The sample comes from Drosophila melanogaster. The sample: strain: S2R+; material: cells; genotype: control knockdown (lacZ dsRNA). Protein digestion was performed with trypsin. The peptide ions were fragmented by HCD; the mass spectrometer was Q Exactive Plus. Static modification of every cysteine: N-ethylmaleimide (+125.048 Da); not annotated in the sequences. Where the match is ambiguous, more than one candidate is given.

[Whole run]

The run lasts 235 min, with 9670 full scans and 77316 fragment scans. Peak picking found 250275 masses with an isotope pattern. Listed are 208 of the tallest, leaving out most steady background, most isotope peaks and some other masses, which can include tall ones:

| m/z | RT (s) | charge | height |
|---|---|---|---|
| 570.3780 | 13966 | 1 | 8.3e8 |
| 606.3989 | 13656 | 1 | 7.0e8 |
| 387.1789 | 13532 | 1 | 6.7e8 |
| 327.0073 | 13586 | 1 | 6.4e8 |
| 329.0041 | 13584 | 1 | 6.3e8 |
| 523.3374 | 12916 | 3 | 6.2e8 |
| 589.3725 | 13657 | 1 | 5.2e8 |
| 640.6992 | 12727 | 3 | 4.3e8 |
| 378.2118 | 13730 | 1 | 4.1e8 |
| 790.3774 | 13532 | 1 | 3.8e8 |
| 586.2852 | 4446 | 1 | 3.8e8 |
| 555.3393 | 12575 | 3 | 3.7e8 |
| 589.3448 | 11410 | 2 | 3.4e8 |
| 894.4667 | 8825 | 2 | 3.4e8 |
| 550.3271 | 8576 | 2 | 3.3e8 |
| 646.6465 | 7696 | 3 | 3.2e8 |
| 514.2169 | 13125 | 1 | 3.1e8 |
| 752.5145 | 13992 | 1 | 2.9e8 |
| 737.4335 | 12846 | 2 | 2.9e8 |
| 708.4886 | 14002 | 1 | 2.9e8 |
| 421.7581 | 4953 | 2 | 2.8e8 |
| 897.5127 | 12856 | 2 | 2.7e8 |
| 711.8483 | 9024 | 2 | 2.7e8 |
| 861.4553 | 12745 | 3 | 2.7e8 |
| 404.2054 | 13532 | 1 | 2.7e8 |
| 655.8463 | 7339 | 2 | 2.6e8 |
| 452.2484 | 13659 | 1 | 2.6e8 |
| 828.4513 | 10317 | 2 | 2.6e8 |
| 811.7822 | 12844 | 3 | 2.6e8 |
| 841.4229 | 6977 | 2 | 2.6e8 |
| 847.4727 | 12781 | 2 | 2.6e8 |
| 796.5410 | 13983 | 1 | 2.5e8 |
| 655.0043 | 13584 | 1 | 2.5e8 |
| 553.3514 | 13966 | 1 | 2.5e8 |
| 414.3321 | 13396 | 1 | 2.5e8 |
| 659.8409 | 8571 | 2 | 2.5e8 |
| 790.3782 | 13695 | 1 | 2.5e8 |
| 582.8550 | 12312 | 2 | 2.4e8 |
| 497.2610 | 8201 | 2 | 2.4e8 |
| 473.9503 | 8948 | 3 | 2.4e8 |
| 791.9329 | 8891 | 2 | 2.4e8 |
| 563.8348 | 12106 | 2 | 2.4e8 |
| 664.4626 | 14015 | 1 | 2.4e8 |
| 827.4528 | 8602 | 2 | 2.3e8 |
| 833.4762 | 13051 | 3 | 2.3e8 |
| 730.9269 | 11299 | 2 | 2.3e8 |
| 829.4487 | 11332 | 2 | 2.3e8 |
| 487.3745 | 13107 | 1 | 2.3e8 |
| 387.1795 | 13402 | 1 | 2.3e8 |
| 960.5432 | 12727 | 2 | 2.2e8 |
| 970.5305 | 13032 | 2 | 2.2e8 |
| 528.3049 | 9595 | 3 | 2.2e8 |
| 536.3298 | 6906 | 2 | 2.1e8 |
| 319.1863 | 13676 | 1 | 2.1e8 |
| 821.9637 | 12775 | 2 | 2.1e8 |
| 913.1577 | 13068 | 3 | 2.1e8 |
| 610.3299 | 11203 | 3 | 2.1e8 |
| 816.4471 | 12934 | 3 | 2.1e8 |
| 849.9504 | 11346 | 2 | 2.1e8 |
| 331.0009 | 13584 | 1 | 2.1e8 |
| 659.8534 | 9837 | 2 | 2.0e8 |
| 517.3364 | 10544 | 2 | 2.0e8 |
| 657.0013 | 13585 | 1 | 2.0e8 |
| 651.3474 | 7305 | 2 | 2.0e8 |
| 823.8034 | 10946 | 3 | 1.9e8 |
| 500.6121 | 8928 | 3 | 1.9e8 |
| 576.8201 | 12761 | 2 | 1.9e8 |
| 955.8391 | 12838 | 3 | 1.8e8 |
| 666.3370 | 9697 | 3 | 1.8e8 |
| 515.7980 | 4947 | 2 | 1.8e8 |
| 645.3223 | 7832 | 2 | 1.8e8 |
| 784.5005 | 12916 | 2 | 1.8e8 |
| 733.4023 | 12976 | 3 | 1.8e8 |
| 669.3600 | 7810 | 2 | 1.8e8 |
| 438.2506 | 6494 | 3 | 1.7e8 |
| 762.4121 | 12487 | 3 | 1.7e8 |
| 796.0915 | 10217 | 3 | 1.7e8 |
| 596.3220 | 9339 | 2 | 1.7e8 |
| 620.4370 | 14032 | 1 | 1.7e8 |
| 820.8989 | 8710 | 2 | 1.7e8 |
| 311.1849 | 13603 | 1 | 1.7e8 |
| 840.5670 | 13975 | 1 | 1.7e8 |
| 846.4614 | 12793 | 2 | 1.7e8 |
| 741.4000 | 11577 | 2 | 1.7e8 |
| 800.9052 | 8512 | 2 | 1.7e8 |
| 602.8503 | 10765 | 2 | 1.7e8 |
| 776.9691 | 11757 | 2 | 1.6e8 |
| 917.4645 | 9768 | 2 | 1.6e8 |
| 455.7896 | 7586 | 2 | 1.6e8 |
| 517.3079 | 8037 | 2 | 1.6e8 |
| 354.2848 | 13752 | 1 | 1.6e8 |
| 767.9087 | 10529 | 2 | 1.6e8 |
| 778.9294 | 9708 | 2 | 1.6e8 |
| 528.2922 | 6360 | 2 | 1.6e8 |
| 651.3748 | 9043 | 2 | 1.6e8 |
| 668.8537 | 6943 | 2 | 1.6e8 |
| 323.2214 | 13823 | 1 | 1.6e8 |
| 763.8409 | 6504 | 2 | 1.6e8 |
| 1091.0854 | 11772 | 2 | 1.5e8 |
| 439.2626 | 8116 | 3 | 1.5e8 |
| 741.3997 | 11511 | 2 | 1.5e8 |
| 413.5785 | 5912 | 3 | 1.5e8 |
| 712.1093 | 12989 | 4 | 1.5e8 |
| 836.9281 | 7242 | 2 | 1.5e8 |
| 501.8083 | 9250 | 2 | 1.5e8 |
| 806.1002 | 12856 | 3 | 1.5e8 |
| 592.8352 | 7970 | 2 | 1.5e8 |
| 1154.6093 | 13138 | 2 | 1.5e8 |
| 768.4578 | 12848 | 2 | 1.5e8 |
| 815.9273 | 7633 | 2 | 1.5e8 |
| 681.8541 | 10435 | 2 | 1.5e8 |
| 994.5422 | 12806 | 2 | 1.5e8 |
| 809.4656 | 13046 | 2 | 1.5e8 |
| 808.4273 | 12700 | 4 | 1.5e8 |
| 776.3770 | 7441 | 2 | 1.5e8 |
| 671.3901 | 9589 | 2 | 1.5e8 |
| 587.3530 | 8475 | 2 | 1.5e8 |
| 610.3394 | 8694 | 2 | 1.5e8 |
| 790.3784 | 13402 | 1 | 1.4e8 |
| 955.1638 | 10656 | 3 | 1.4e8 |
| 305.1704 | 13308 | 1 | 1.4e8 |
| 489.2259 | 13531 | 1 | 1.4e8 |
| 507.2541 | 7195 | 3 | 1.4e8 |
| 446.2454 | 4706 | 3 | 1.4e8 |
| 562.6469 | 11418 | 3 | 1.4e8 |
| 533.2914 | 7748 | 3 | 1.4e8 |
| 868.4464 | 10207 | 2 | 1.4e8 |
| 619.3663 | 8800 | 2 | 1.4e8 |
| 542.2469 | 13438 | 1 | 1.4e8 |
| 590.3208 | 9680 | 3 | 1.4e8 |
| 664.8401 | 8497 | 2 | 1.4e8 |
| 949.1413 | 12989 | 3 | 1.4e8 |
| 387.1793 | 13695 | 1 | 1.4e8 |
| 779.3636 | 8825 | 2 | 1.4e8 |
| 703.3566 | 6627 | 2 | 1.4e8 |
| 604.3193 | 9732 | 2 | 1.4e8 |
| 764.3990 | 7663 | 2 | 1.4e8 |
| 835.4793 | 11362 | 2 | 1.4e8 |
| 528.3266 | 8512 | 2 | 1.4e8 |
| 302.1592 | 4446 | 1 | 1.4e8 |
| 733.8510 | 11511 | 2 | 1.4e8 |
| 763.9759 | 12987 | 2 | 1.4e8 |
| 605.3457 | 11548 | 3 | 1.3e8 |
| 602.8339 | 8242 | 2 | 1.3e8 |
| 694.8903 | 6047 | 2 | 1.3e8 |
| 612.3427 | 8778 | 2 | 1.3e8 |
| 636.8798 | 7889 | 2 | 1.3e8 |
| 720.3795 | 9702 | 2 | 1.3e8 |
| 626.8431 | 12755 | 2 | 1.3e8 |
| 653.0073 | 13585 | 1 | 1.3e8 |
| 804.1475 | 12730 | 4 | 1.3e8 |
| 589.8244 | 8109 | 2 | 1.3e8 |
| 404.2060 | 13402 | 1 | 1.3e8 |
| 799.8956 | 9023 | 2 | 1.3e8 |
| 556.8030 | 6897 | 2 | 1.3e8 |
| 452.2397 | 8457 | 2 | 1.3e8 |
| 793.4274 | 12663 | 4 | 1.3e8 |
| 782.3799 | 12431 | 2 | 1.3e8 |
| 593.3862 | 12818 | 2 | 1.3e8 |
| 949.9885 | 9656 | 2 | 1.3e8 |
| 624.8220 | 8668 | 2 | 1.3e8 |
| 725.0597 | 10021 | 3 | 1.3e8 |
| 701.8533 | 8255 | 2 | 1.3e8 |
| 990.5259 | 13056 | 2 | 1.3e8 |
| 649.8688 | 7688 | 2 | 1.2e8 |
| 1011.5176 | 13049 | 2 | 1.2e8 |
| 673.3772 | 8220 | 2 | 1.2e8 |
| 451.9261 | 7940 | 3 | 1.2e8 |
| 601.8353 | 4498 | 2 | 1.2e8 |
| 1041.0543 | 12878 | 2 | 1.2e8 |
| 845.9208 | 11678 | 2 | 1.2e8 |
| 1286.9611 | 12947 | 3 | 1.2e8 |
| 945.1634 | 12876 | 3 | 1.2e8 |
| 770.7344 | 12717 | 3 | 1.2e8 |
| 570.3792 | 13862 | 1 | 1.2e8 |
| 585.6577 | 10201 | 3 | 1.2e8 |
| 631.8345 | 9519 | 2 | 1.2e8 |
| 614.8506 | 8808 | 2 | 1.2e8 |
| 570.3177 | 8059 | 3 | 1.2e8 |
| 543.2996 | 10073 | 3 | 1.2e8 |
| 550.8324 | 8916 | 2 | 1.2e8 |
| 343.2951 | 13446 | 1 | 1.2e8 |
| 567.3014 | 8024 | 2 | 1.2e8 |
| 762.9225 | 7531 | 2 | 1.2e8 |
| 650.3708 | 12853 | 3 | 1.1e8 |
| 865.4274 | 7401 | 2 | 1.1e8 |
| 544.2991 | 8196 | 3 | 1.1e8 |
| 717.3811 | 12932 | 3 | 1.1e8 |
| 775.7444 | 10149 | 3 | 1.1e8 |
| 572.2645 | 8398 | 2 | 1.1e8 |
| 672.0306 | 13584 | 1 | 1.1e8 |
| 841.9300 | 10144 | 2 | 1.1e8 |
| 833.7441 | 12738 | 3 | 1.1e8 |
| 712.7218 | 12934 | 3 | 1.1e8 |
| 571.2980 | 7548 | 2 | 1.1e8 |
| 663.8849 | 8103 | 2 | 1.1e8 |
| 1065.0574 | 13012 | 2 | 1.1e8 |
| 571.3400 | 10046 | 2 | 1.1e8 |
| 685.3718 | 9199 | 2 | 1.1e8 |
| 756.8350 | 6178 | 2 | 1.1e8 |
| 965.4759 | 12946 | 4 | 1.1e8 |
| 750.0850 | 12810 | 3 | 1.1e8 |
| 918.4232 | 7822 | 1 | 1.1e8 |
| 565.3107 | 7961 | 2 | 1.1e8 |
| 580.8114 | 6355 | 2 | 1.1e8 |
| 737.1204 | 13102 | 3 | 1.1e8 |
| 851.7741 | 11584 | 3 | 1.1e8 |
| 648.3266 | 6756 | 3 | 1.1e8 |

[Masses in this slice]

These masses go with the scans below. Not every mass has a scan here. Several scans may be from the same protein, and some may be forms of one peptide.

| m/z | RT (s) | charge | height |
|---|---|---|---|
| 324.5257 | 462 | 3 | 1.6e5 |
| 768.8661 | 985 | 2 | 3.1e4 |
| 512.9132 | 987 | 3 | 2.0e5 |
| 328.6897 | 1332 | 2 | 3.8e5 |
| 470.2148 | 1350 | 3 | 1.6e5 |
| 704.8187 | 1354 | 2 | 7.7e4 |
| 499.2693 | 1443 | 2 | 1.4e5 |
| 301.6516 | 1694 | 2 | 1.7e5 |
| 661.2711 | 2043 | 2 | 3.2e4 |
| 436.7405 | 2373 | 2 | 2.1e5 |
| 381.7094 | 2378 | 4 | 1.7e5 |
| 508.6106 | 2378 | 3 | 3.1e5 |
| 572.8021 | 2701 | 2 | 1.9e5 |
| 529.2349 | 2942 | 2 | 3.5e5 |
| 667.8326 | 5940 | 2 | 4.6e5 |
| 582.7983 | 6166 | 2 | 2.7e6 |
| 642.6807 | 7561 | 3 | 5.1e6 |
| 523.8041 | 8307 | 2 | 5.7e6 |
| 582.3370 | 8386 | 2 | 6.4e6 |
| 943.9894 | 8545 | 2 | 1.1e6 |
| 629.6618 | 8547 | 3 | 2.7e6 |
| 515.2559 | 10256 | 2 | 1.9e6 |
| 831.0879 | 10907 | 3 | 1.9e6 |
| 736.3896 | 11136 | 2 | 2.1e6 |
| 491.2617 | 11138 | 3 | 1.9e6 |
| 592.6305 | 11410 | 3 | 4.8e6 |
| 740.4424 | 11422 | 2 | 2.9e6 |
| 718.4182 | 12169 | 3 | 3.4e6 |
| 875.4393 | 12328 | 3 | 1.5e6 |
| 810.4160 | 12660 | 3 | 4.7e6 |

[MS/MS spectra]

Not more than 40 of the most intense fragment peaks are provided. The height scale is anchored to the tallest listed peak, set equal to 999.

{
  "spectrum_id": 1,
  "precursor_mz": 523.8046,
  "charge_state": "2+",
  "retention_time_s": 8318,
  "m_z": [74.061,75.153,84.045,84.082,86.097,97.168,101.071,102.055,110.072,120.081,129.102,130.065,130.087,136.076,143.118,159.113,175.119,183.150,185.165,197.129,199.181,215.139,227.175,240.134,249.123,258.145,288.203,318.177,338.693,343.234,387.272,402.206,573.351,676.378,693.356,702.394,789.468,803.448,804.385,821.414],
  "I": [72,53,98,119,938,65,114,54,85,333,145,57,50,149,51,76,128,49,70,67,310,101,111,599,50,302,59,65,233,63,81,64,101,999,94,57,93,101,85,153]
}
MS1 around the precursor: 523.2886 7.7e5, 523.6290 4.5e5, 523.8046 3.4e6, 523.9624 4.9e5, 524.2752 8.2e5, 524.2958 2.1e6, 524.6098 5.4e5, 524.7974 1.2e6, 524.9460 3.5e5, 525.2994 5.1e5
Fragment ions: 74.061 imm. T, 86.097 imm. L/I, 120.081 imm. F, 175.119 y1, 240.134 b3-H2O, 258.145 b3, 338.693 y6²⁺, 676.378 y6, 789.468 y7
Peptide matches: {"GTVIPLGFSR": "high, 90%"}
From: Putative inorganic phosphate cotransporter (MFS15, Q6NR28)

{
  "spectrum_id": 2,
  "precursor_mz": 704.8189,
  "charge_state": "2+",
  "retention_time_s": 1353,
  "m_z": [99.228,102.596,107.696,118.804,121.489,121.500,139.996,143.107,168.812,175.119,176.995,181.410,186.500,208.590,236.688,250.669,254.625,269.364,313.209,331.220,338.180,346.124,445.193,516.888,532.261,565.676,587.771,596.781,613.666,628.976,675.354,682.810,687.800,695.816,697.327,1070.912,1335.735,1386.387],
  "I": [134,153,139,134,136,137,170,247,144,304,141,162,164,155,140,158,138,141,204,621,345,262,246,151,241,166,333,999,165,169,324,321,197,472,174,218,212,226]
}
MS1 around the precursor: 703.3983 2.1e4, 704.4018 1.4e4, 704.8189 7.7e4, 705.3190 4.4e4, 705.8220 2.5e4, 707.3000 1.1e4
Fragment ions: 175.119 y1, 313.209 y2-H2O, 331.220 y2, 338.180 y6²⁺, 346.124 b3, 445.193 b4, 532.261 y10²⁺, 587.771 y11-H2O²⁺, 596.781 y11²⁺, 675.354 y6, 695.816 parent-H2O²⁺
Peptide matches: {"TDEVSSDASADRR": "very high, 99%"}
From: DNA repair protein RAD50 (rad50, Q9W252)

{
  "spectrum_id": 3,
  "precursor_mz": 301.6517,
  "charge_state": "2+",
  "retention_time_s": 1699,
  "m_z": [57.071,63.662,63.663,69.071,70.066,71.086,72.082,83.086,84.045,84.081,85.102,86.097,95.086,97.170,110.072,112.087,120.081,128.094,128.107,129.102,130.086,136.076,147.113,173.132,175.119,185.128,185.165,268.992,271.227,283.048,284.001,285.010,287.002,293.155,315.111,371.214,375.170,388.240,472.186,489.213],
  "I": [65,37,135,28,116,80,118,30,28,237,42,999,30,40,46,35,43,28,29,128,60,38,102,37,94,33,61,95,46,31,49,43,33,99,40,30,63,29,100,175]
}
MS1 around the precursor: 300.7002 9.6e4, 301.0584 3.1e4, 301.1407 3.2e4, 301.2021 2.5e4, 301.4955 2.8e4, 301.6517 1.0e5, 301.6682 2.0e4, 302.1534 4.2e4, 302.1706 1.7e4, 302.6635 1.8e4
Fragment ions: no assignments
Peptide matches: not identified

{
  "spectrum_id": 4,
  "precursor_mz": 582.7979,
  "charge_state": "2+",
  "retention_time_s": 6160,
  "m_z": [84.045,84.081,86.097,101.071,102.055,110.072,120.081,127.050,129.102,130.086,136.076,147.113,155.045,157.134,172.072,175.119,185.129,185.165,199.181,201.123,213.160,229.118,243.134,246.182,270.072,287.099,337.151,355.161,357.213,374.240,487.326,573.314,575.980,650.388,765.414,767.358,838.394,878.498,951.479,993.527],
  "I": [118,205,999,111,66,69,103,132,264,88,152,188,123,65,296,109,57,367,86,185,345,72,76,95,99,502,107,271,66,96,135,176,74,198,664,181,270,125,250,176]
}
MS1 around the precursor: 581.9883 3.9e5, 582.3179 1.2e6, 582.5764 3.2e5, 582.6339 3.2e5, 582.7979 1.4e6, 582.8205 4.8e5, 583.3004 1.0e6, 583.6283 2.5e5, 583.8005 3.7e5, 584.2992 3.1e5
Fragment ions: 84.045 imm. Q-NH3, 84.081 imm. K-NH3, 86.097 imm. L/I, 101.071 imm. Q, 129.102 y1-H2O, 130.086 y1-NH3, 136.076 imm. Y, 147.113 y1, 155.045 b2-NH3, 172.072 b2, 201.123 internal DI-CO, 229.118 internal DI, 246.182 y2, 270.072 b3-NH3, 287.099 b3, 357.213 y3-NH3, 374.240 y3, 487.326 y4, 650.388 y5, 765.414 y6, 878.498 y7, 993.527 y8
Peptide matches: {"GNDIDYIQVK": "very high, 99%"}
From: DNA repair protein RAD50 (rad50, Q9W252)

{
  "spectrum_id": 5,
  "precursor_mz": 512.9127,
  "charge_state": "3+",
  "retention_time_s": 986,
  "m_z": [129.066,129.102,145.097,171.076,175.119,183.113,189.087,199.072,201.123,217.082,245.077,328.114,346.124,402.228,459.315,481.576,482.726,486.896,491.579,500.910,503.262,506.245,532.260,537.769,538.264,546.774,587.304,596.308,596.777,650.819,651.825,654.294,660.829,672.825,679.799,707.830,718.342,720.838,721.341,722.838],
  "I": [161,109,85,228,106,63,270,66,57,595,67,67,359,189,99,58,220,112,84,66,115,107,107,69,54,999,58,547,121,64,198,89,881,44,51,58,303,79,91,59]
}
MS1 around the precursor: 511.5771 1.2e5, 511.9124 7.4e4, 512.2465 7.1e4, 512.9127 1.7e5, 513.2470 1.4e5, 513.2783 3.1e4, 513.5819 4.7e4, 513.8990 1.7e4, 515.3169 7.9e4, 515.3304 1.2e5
Compared with scan 2, this peptide measures about 128.09 Da heavier. The peaks in common include that scan's b3. Moved by the same mass, divided by the ion's charge: that scan's y2 to 459.315 (y3 here), y6²⁺ to 402.228 (y7²⁺ here), y10²⁺ to 596.308 (y11²⁺ here), y11²⁺ to 660.829 (y12²⁺ here).
Fragment ions: 129.102 y1-H2O, 189.087 a2, 199.072 b2-H2O, 217.082 b2, 245.077 internal DE, 328.114 b3-H2O, 346.124 b3, 402.228 y7²⁺, 459.315 y3, 503.262 y9²⁺, 537.769 y10-H2O²⁺, 538.264 y10-NH3²⁺, 546.774 y10²⁺, 587.304 y11-H2O²⁺, 596.308 y11²⁺, 651.825 y12-H2O²⁺, 660.829 y12²⁺, 718.342 y13²⁺
Peptide matches: {"TDEVSSDASADRRK": "very high, 99%"}
From: DNA repair protein RAD50 (rad50, Q9W252)

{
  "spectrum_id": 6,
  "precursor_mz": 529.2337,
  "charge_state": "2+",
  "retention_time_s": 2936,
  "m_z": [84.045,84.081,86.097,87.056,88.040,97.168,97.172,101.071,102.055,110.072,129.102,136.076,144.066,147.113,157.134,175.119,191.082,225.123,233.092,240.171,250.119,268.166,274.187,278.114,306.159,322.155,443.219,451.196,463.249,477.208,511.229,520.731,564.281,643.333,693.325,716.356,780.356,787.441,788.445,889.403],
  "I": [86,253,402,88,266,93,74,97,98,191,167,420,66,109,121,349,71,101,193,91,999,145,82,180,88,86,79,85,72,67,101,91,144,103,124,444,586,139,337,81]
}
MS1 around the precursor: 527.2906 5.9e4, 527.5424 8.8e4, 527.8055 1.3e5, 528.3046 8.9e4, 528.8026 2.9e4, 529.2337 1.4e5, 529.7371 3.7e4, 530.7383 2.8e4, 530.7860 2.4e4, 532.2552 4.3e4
Fragment ions: 84.045 imm. E-H2O, 86.097 imm. L/I, 87.056 a1, 102.055 imm. E, 136.076 imm. Y, 175.119 y1, 250.119 a2, 278.114 b2, 322.155 y2, 451.196 y3, 564.281 y4, 693.325 y5, 716.356 y6-CH4SO, 780.356 y6
Peptide matches: {"NYSEIEM[+15.9949]R": "very high, 99%"}
From: DNA repair protein RAD50 (rad50, Q9W252)

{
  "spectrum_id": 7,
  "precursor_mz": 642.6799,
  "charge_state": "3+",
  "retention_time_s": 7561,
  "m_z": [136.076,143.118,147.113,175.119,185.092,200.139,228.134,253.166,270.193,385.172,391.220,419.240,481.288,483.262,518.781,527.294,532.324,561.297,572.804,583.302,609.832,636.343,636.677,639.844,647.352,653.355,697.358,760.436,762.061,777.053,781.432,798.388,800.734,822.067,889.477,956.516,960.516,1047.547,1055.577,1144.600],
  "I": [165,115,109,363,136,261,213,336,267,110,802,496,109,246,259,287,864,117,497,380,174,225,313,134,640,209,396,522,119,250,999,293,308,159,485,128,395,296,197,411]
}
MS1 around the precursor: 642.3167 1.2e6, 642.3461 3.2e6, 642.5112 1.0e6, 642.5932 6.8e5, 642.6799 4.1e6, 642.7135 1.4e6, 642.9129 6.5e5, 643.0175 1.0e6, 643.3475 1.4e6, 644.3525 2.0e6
Fragment ions: no assignments
Peptide matches: none found

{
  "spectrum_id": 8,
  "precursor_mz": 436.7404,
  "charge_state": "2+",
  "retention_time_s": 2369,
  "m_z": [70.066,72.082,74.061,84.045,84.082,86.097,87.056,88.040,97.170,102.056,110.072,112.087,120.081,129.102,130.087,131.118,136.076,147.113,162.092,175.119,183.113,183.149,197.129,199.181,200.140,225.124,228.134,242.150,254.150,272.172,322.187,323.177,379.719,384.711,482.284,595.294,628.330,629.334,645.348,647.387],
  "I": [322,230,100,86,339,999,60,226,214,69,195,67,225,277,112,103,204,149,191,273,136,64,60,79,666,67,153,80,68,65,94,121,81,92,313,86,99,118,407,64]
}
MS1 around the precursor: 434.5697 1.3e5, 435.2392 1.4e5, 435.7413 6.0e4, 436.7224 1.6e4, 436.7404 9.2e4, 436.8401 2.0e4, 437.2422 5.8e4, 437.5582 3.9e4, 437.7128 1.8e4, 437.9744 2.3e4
Fragment ions: 72.082 imm. V, 86.097 imm. L/I, 87.056 a1, 110.072 imm. H, 112.087 imm. R-NH3, 136.076 imm. Y, 175.119 y1, 200.140 a2, 228.134 b2, 323.177 y5²⁺, 379.719 y6²⁺, 482.284 y4, 645.348 y5
Peptide matches: {"NLYAHVR": "high, 95%"}
From: Nurim homolog (nrm, Q9VEG9)

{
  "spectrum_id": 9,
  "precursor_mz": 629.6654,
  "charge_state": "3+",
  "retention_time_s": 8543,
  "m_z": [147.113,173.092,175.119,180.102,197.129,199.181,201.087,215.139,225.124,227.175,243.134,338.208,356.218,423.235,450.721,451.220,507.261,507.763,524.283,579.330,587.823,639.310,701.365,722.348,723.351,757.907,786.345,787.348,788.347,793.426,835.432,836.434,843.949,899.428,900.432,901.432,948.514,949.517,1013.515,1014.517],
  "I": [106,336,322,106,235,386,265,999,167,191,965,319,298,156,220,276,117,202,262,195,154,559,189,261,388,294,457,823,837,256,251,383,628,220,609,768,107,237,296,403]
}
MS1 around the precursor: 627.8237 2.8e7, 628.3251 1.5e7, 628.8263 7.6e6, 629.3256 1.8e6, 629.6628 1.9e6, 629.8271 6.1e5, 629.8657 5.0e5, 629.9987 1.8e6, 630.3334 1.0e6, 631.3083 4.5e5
Fragment ions: 147.113 y1, 173.092 a2, 201.087 b2, 579.330 y9²⁺, 701.365 y11²⁺, 757.907 y12²⁺, 793.426 y13²⁺, 835.432 y14-NH3²⁺, 843.949 y14²⁺
Peptide matches: {"AETALEDQRLEEIIEK": "high, 90%"}
From: FI01414p (Mtr3, Q9VW53)

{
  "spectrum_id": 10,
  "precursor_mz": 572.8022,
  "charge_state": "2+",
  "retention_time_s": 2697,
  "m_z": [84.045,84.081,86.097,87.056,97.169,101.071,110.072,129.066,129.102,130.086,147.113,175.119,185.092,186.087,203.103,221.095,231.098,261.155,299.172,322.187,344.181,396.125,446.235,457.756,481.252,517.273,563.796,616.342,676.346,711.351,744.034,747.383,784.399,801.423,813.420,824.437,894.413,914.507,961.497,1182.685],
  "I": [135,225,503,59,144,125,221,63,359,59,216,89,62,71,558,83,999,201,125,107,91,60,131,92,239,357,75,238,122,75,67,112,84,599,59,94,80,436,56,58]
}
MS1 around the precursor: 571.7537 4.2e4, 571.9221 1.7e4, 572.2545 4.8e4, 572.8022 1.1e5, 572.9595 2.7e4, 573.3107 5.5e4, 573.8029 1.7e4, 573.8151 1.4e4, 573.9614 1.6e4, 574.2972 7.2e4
Fragment ions: 84.045 imm. E-H2O, 84.081 imm. K-NH3, 86.097 imm. L/I, 87.056 imm. N, 101.071 imm. Q, 129.066 internal AG, 129.102 y1-H2O, 130.086 y1-NH3, 147.113 y1, 186.087 internal GQ, 203.103 a2, 231.098 b2, 261.155 y2, 299.172 internal IGQ, 344.181 b3, 446.235 y4, 457.756 y9²⁺, 517.273 y5, 563.796 parent-H2O²⁺, 616.342 y6, 784.399 y8-NH3, 801.423 y8, 914.507 y9
Peptide matches: {"TEIGQVAGQNK": "very high, 99%"}
From: Polyhomeotic-proximal chromatin protein (ph-p, P39769)

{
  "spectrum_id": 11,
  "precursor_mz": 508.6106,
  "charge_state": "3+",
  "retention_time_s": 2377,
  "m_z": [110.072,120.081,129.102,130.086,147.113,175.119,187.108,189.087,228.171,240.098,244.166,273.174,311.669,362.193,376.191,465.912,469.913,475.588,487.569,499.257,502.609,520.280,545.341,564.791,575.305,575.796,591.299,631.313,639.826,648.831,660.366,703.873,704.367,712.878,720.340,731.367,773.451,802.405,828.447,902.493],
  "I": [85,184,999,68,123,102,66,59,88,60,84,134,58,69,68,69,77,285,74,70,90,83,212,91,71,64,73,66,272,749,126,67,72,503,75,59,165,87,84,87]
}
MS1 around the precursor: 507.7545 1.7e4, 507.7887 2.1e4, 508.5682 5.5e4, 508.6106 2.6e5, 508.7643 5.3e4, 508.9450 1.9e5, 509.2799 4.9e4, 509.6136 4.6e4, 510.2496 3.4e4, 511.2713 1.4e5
Fragment ions: 110.072 imm. H, 129.102 y1-H2O, 130.086 y1-NH3, 147.113 y1, 228.171 b2, 273.174 y4²⁺, 311.669 b5²⁺, 376.191 b6²⁺, 475.588 y11³⁺, 502.609 parent-H2O³⁺, 520.280 y8²⁺, 545.341 y4, 575.305 y9-H2O²⁺, 575.796 y9-NH3²⁺, 639.826 y10-H2O²⁺, 648.831 y10²⁺, 660.366 y5, 703.873 y11-H2O²⁺, 704.367 y11-NH3²⁺, 712.878 y11²⁺, 773.451 y6, 902.493 y7
Peptide matches: {"VKEQHELDLREK": "very high, 99%"}
From: FI01414p (Mtr3, Q9VW53)

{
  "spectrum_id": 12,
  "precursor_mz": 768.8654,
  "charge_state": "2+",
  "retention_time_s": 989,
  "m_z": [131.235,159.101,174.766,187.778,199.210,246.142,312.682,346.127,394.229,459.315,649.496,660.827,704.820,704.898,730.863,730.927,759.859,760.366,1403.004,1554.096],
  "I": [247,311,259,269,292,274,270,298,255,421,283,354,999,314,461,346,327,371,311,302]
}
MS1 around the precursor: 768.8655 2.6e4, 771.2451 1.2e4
The same neutral mass as scan 5, at another charge and at about the same time. Recurring here: scan 5's b3, y3 and y12²⁺.
Fragment ions: 346.127 b3, 459.315 y3, 660.827 y12²⁺, 759.859 parent-H2O²⁺, 760.366 parent-NH3²⁺
Peptide matches: {"TDEVSSDASADRRK": "low, 60%", "another sequence or form": "low, 40%"}
From: DNA repair protein RAD50 (rad50, Q9W252), if the peptide is right

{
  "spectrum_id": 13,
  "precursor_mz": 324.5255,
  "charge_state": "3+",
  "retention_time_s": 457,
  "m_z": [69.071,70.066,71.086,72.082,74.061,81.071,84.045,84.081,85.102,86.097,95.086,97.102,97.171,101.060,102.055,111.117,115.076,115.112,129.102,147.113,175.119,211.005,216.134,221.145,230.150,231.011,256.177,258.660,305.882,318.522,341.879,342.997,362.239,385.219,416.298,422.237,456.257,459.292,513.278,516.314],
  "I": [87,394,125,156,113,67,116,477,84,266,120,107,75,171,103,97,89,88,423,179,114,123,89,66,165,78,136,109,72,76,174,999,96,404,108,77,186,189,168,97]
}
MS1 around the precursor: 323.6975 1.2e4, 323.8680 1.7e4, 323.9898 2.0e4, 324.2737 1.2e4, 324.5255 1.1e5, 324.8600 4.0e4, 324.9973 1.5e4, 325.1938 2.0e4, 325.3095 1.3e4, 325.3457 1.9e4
Fragment ions: 70.066 imm. P, 72.082 imm. V, 74.061 y1²⁺, 84.045 imm. E-H2O, 84.081 imm. K-NH3, 102.055 imm. E, 129.102 y1-H2O, 147.113 y1, 221.145 y4-H2O²⁺, 230.150 y4²⁺, 256.177 b2, 258.660 y5²⁺, 318.522 parent-H2O³⁺, 362.239 y3, 385.219 b3, 456.257 b4, 459.292 y4, 513.278 b5, 516.314 y5
Peptide matches: {"RVEAGPSKK": "very high, 99%"}
From: DNA repair protein RAD50 (rad50, Q9W252)

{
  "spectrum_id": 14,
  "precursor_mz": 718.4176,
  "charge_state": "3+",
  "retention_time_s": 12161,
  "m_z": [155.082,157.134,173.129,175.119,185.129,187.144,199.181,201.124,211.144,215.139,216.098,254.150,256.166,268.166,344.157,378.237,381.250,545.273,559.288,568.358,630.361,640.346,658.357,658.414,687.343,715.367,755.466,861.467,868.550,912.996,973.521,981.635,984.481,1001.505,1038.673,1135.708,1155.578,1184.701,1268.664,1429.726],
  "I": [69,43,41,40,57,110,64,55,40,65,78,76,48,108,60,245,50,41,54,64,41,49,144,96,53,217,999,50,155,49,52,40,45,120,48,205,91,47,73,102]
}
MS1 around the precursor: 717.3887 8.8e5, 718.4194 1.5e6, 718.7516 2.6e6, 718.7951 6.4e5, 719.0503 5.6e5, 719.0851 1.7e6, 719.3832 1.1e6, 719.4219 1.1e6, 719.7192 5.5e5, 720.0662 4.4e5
Fragment ions: no assignments
Peptide matches: no reliable match

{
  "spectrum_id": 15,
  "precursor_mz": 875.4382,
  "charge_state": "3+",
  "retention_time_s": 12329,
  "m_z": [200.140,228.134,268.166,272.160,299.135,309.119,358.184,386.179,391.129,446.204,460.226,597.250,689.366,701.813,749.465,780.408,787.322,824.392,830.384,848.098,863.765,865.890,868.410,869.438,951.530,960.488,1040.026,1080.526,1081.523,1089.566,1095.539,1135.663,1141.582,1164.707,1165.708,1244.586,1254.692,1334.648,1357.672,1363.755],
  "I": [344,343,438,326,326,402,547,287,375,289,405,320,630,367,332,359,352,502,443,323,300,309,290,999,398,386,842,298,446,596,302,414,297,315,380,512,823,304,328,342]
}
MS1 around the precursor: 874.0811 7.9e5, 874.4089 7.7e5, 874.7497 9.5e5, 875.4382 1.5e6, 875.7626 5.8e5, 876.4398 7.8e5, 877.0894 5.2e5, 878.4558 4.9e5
Fragment ions: 780.408 y14²⁺, 869.438 parent-H2O³⁺, 1095.539 y10
Peptide matches: {"QSQSNFM[+15.9949]LIIITHDENFVSSLGK": "low, 60%", "another sequence or form": "low, 40%"}
From: DNA repair protein RAD50 (rad50, Q9W252), if the peptide is right

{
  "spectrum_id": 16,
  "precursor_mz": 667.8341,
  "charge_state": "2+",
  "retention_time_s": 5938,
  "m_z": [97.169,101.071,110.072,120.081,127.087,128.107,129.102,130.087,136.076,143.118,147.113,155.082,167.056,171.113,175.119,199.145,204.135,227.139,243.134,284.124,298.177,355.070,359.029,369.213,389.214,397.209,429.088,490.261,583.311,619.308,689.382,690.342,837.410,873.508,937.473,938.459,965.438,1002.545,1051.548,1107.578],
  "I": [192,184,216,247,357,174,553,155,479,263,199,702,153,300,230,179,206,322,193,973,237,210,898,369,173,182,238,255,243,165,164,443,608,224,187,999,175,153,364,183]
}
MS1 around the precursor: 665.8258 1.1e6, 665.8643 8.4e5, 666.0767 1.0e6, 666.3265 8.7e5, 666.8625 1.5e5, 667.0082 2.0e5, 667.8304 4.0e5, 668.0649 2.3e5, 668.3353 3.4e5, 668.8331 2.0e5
Fragment ions: 101.071 imm. Q, 120.081 imm. F, 127.087 a2, 129.102 y1-H2O, 130.087 y1-NH3, 147.113 y1, 155.082 b2, 204.135 y2, 243.134 internal EL, 284.124 b3, 369.213 a4, 389.214 y4, 397.209 b4, 490.261 y5, 619.308 y6, 690.342 y7, 837.410 y8, 938.459 y9, 1051.548 y10
Peptide matches: {"GPELTFAETGQGK": "very high, 99%"}
From: Axotactin (axo, M9PE65)

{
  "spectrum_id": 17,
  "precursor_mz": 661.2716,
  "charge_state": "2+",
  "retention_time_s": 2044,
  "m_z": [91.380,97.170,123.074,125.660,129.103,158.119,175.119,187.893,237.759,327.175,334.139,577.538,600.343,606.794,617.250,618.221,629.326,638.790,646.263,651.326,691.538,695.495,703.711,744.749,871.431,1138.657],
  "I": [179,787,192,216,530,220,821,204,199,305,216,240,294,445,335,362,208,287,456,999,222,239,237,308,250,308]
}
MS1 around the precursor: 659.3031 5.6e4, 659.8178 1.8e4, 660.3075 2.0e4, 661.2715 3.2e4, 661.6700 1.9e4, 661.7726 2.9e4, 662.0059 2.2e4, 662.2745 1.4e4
Fragment ions: no assignments
Peptide matches: unassigned

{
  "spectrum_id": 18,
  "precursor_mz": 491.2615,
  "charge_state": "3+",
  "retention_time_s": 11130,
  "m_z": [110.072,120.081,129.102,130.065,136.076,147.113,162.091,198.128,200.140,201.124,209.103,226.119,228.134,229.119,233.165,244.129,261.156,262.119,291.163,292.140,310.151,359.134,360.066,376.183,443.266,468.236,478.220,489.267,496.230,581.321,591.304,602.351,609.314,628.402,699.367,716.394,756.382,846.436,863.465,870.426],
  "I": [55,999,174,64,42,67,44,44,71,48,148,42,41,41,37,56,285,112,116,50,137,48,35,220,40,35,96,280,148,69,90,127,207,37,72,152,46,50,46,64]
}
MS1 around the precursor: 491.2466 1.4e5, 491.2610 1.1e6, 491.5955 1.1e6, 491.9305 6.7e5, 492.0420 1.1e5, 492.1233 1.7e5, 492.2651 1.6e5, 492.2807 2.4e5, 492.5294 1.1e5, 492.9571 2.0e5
Fragment ions: 110.072 imm. H, 120.081 imm. F, 129.102 y1-H2O, 147.113 y1, 200.140 internal NL-CO, 201.124 internal LD-CO, 209.103 b2, 228.134 internal NL, 229.119 internal LD, 244.129 y2-NH3, 261.156 y2, 262.119 internal FN, 292.140 b3-H2O, 310.151 b3, 376.183 y3, 468.236 a4, 478.220 b4-H2O, 489.267 y4, 496.230 b4, 581.321 a5, 591.304 b5-H2O, 602.351 y5, 609.314 b5, 699.367 y6-NH3, 716.394 y6, 756.382 b6, 846.436 y7-NH3, 863.465 y7, 870.426 b7
Peptide matches: {"AHTWIFNLLDNK": "very high, 99%"}
From: Nurim homolog (nrm, Q9VEG9)

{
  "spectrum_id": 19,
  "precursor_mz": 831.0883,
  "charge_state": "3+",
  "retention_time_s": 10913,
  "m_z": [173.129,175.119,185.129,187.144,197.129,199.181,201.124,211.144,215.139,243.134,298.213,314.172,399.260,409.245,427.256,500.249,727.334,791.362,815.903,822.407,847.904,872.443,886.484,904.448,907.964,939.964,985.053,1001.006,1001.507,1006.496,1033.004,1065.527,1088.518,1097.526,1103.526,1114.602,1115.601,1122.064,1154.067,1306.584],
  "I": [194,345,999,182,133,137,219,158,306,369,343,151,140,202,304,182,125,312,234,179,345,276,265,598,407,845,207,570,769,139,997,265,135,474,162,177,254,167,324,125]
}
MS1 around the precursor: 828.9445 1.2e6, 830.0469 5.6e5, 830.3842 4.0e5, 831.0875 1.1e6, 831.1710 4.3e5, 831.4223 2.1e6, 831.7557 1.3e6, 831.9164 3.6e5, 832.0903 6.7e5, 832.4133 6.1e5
Fragment ions: 175.119 y1, 185.129 b2, 215.139 internal LE-CO, 243.134 internal LE, 298.213 b3, 314.172 internal ALE, 399.260 a4, 409.245 b4-H2O, 427.256 b4, 500.249 internal ALEW, 727.334 y11²⁺, 791.362 y12²⁺, 815.903 y13-CH4SO²⁺, 847.904 y13²⁺, 872.443 y14-CH4SO²⁺, 904.448 y14²⁺, 907.964 y15-CH4SO²⁺, 939.964 y15²⁺, 1001.006 y16-CH4SO²⁺, 1001.507 y16-CH4SO²⁺ 13C, 1033.004 y16²⁺, 1065.527 y17-CH4SO²⁺, 1088.518 y17-H2O²⁺, 1097.526 y17²⁺, 1122.064 y18-CH4SO²⁺, 1154.067 y18²⁺, 1306.584 y10
Peptide matches: {"LALEWALIQFHSEKM[+15.9949]EM[+15.9949]INR": "very high, 99%"}
From: DNA repair protein RAD50 (rad50, Q9W252)

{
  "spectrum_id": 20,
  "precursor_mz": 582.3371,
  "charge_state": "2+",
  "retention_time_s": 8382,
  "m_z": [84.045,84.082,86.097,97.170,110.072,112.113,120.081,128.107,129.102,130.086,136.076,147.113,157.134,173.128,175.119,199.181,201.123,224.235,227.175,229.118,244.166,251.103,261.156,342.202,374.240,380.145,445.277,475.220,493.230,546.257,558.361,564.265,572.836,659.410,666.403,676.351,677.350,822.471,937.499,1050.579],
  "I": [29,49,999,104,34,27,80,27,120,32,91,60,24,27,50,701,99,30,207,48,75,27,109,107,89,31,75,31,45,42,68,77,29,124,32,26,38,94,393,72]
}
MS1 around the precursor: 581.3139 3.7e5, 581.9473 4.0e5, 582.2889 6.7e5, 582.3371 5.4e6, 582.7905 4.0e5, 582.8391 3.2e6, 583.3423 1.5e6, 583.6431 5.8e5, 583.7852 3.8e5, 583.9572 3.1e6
Fragment ions: 84.082 imm. K-NH3, 86.097 imm. L/I, 129.102 y1-H2O, 130.086 y1-NH3, 136.076 imm. Y, 147.113 y1, 199.181 a2, 201.123 internal LD-CO, 227.175 b2, 229.118 internal LD, 261.156 y2, 342.202 b3, 374.240 y3, 380.145 internal DYT, 445.277 y4, 493.230 internal LDYT, 558.361 y5, 659.410 y6, 822.471 y7, 937.499 y8, 1050.579 y9
Peptide matches: {"LLDYTLAINK": "very high, 99%"}
From: FI01414p (Mtr3, Q9VW53)

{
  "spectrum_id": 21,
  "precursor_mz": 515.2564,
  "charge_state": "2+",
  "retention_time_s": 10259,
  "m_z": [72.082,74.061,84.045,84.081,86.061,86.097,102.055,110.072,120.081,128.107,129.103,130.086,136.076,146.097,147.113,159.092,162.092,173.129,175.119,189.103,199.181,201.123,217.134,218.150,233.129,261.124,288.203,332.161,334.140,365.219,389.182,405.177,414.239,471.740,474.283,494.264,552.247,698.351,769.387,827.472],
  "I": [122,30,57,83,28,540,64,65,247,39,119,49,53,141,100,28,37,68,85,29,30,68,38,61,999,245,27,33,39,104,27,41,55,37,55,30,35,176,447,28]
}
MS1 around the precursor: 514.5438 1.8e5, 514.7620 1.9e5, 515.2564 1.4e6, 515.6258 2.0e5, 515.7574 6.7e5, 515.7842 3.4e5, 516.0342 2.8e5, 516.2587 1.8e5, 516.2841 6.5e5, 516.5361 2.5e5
Fragment ions: no assignments
Peptide matches: unknown

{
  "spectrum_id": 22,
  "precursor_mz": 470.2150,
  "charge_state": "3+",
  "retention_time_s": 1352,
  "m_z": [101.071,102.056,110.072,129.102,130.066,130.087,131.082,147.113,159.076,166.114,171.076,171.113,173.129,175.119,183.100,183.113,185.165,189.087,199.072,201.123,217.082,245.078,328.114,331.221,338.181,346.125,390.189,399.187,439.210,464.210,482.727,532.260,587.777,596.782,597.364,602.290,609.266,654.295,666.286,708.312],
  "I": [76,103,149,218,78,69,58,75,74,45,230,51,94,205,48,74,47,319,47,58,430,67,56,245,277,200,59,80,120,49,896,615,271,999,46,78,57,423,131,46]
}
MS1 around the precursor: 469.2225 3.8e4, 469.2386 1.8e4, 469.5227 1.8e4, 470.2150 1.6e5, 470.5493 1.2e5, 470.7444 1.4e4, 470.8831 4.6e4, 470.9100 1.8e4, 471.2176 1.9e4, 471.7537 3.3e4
Same neutral mass as scan 2, in a different charge state and at about the same time. Shared peaks include scan 2's b3, y1, y2, y6²⁺, y10²⁺ and y11²⁺.
Fragment ions: 102.056 imm. E, 131.082 internal AS-CO, 159.076 internal AS, 166.114 y2²⁺, 175.119 y1, 189.087 a2, 199.072 b2-H2O, 217.082 b2, 245.078 internal DE, 328.114 b3-H2O, 331.221 y2, 338.181 y6²⁺, 346.125 b3, 439.210 y8²⁺, 464.210 parent-H2O³⁺, 482.727 y9²⁺, 532.260 y10²⁺, 587.777 y11-H2O²⁺, 596.782 y11²⁺, 654.295 y12²⁺
Peptide matches: {"TDEVSSDASADRR": "very high, 99%"}
From: DNA repair protein RAD50 (rad50, Q9W252)

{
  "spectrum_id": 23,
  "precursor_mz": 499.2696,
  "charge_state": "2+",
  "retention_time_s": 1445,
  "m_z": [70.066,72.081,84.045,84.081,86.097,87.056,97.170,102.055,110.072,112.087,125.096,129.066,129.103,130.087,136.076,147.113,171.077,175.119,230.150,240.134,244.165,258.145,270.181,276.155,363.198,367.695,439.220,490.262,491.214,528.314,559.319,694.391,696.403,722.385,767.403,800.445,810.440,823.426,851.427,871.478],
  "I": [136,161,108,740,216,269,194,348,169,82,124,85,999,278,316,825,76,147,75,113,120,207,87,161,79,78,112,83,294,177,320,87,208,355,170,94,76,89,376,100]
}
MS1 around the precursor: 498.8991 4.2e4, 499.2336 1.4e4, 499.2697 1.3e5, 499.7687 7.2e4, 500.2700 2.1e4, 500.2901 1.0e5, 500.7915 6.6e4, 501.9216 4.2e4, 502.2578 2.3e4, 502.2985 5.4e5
Fragment ions: 84.045 imm. E-H2O, 84.081 imm. K-NH3, 102.055 imm. E, 129.103 y1-H2O, 130.087 y1-NH3, 136.076 imm. Y, 147.113 y1, 240.134 b2-NH3, 258.145 y2-H2O, 276.155 y2, 439.220 y3, 490.262 parent-H2O²⁺, 559.319 b5, 694.391 a6, 722.385 b6, 823.426 a7, 851.427 b7
Peptide matches: {"KQSSKYEK": "very low, 30%", "RSTTLYEK": "very low, 25%", "another sequence or form": "low, 45%"}
From: Trissin receptor (TrissinR, Q9VML9), if the peptide is right

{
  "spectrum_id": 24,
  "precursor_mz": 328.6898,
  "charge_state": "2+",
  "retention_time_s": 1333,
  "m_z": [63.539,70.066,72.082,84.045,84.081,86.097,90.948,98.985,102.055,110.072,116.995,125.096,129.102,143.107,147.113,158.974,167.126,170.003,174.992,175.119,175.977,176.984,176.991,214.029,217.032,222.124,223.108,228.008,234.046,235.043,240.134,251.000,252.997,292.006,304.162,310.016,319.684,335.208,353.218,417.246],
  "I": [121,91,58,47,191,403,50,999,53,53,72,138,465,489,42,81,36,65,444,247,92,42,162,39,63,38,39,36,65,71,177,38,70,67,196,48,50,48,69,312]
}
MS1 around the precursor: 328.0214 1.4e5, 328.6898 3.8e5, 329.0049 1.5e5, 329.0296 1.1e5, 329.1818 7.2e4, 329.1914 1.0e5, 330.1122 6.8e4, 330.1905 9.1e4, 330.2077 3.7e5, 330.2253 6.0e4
Fragment ions: no assignments
Peptide matches: none found

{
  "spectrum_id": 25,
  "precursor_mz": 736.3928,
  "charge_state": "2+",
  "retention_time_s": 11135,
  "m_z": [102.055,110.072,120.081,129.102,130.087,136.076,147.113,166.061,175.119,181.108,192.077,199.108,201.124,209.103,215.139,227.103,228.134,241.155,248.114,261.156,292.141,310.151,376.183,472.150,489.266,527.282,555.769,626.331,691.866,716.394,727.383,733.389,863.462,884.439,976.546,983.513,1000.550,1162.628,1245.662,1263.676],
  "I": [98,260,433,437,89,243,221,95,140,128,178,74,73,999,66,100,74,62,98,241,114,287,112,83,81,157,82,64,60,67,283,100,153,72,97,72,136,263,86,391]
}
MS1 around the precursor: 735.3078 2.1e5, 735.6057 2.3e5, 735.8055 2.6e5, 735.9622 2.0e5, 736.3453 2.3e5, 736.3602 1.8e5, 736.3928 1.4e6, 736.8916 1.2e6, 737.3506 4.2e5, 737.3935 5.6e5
The same neutral mass as scan 18, in a different charge state and at about the same time. Recurring here: scan 18's b2, b3, y1, y2, y3, y4, y6 and y7.
Fragment ions: 110.072 imm. H, 120.081 imm. F, 129.102 y1-H2O, 130.087 y1-NH3, 147.113 y1, 181.108 a2, 209.103 b2, 228.134 internal NL, 261.156 y2, 292.141 b3-H2O, 310.151 b3, 376.183 y3, 489.266 y4, 691.866 y11-H2O²⁺, 716.394 y6, 727.383 parent-H2O²⁺, 863.462 y7, 976.546 y8, 983.513 b8, 1162.628 y9, 1245.662 y10-H2O, 1263.676 y10
Peptide matches: {"AHTWIFNLLDNK": "high, 90%"}
From: Nurim homolog (nrm, Q9VEG9)

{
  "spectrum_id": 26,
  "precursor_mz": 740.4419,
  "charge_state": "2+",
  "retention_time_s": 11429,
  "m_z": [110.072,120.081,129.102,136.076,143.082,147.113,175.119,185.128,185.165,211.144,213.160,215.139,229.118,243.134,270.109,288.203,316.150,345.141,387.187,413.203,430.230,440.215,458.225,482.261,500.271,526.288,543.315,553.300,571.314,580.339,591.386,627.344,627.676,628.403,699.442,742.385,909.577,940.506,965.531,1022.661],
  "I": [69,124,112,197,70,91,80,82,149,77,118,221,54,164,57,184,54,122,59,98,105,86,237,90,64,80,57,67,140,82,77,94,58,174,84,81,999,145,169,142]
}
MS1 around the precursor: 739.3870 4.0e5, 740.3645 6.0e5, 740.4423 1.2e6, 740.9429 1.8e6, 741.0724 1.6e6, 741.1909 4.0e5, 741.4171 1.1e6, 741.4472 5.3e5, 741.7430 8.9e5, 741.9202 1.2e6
Fragment ions: 129.102 y1-H2O, 143.082 b2, 147.113 y1, 185.128 internal IA, 185.165 internal LV-CO, 211.144 internal LP, 213.160 internal LV, 229.118 internal DL, 316.150 internal SDL, 345.141 b4, 387.187 internal ASDL, 430.230 a5, 440.215 b5-H2O, 458.225 b5, 543.315 a6, 553.300 b6-H2O, 571.314 b6, 591.386 internal PIAPLV, 628.403 y6, 699.442 y7, 909.577 y9, 1022.661 y10
Peptide matches: {"AASDLLPIAPLVATK": "very high, 99%"}
From: Axotactin (axo, M9PE65)

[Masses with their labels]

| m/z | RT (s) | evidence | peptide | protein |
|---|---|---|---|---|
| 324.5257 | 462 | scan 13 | RVEAGPSKK | rad50 |
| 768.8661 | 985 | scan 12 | TDEVSSDASADRRK (uncertain) | rad50, if the peptide is right |
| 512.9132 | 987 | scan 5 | TDEVSSDASADRRK | rad50 |
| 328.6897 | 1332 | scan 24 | no label | - |
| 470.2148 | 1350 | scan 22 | TDEVSSDASADRR | rad50 |
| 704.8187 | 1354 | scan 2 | TDEVSSDASADRR | rad50 |
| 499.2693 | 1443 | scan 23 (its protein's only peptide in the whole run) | KQSSKYEK (only a guess) | TrissinR, if the peptide is right (rests on one peptide) |
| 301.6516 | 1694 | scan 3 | no label | - |
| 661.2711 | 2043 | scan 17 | no label | - |
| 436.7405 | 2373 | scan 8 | NLYAHVR | nrm |
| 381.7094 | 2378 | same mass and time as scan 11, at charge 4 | VKEQHELDLREK | Mtr3 |
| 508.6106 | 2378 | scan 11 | VKEQHELDLREK | Mtr3 |
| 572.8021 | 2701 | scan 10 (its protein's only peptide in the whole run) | TEIGQVAGQNK | ph-p (rests on one peptide) |
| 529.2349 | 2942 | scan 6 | NYSEIEM[+15.9949]R | rad50 |
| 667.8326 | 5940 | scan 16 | GPELTFAETGQGK | axo |
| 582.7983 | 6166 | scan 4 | GNDIDYIQVK | rad50 |
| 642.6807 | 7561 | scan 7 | no label | - |
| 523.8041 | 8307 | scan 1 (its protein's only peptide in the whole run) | GTVIPLGFSR | MFS15 (rests on one peptide) |
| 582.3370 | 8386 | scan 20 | LLDYTLAINK | Mtr3 |
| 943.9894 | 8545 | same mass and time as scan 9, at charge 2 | AETALEDQRLEEIIEK | Mtr3 |
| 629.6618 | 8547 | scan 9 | AETALEDQRLEEIIEK | Mtr3 |
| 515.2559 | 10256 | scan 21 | no label | - |
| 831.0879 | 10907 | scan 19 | LALEWALIQFHSEKM[+15.9949]EM[+15.9949]INR | rad50 |
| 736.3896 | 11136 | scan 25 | AHTWIFNLLDNK | nrm |
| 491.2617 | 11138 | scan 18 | AHTWIFNLLDNK | nrm |
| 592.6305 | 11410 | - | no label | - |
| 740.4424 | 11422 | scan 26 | AASDLLPIAPLVATK | axo |
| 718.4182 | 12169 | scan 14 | no label | - |
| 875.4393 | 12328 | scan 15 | QSQSNFM[+15.9949]LIIITHDENFVSSLGK (uncertain) | rad50, if the peptide is right |
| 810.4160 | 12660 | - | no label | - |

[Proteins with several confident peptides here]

- Scans 2, 4, 5, 6, 13, 19 and 22: 6 peptides of DNA repair protein RAD50 (rad50, Q9W252). These scans cover residues 1133-1152, 1164-1187, 1198-1205 and 1305-1313 of its 1318 residues. Scans 12 and 15 may belong here too.
- Scans 8, 18 and 25: 2 peptides of Nurim homolog (nrm, Q9VEG9). These scans cover residues 40-51 and 187-193 of its 253 residues.
- Scans 9, 11 and 20: 3 peptides of FI01414p (Mtr3, Q9VW53). These scans cover residues 253-262 and 276-303 of its 326 residues.
- Scans 16 and 26: 2 peptides of Axotactin (axo, M9PE65). These scans cover residues 230-242 and 416-430 of its 2179 residues.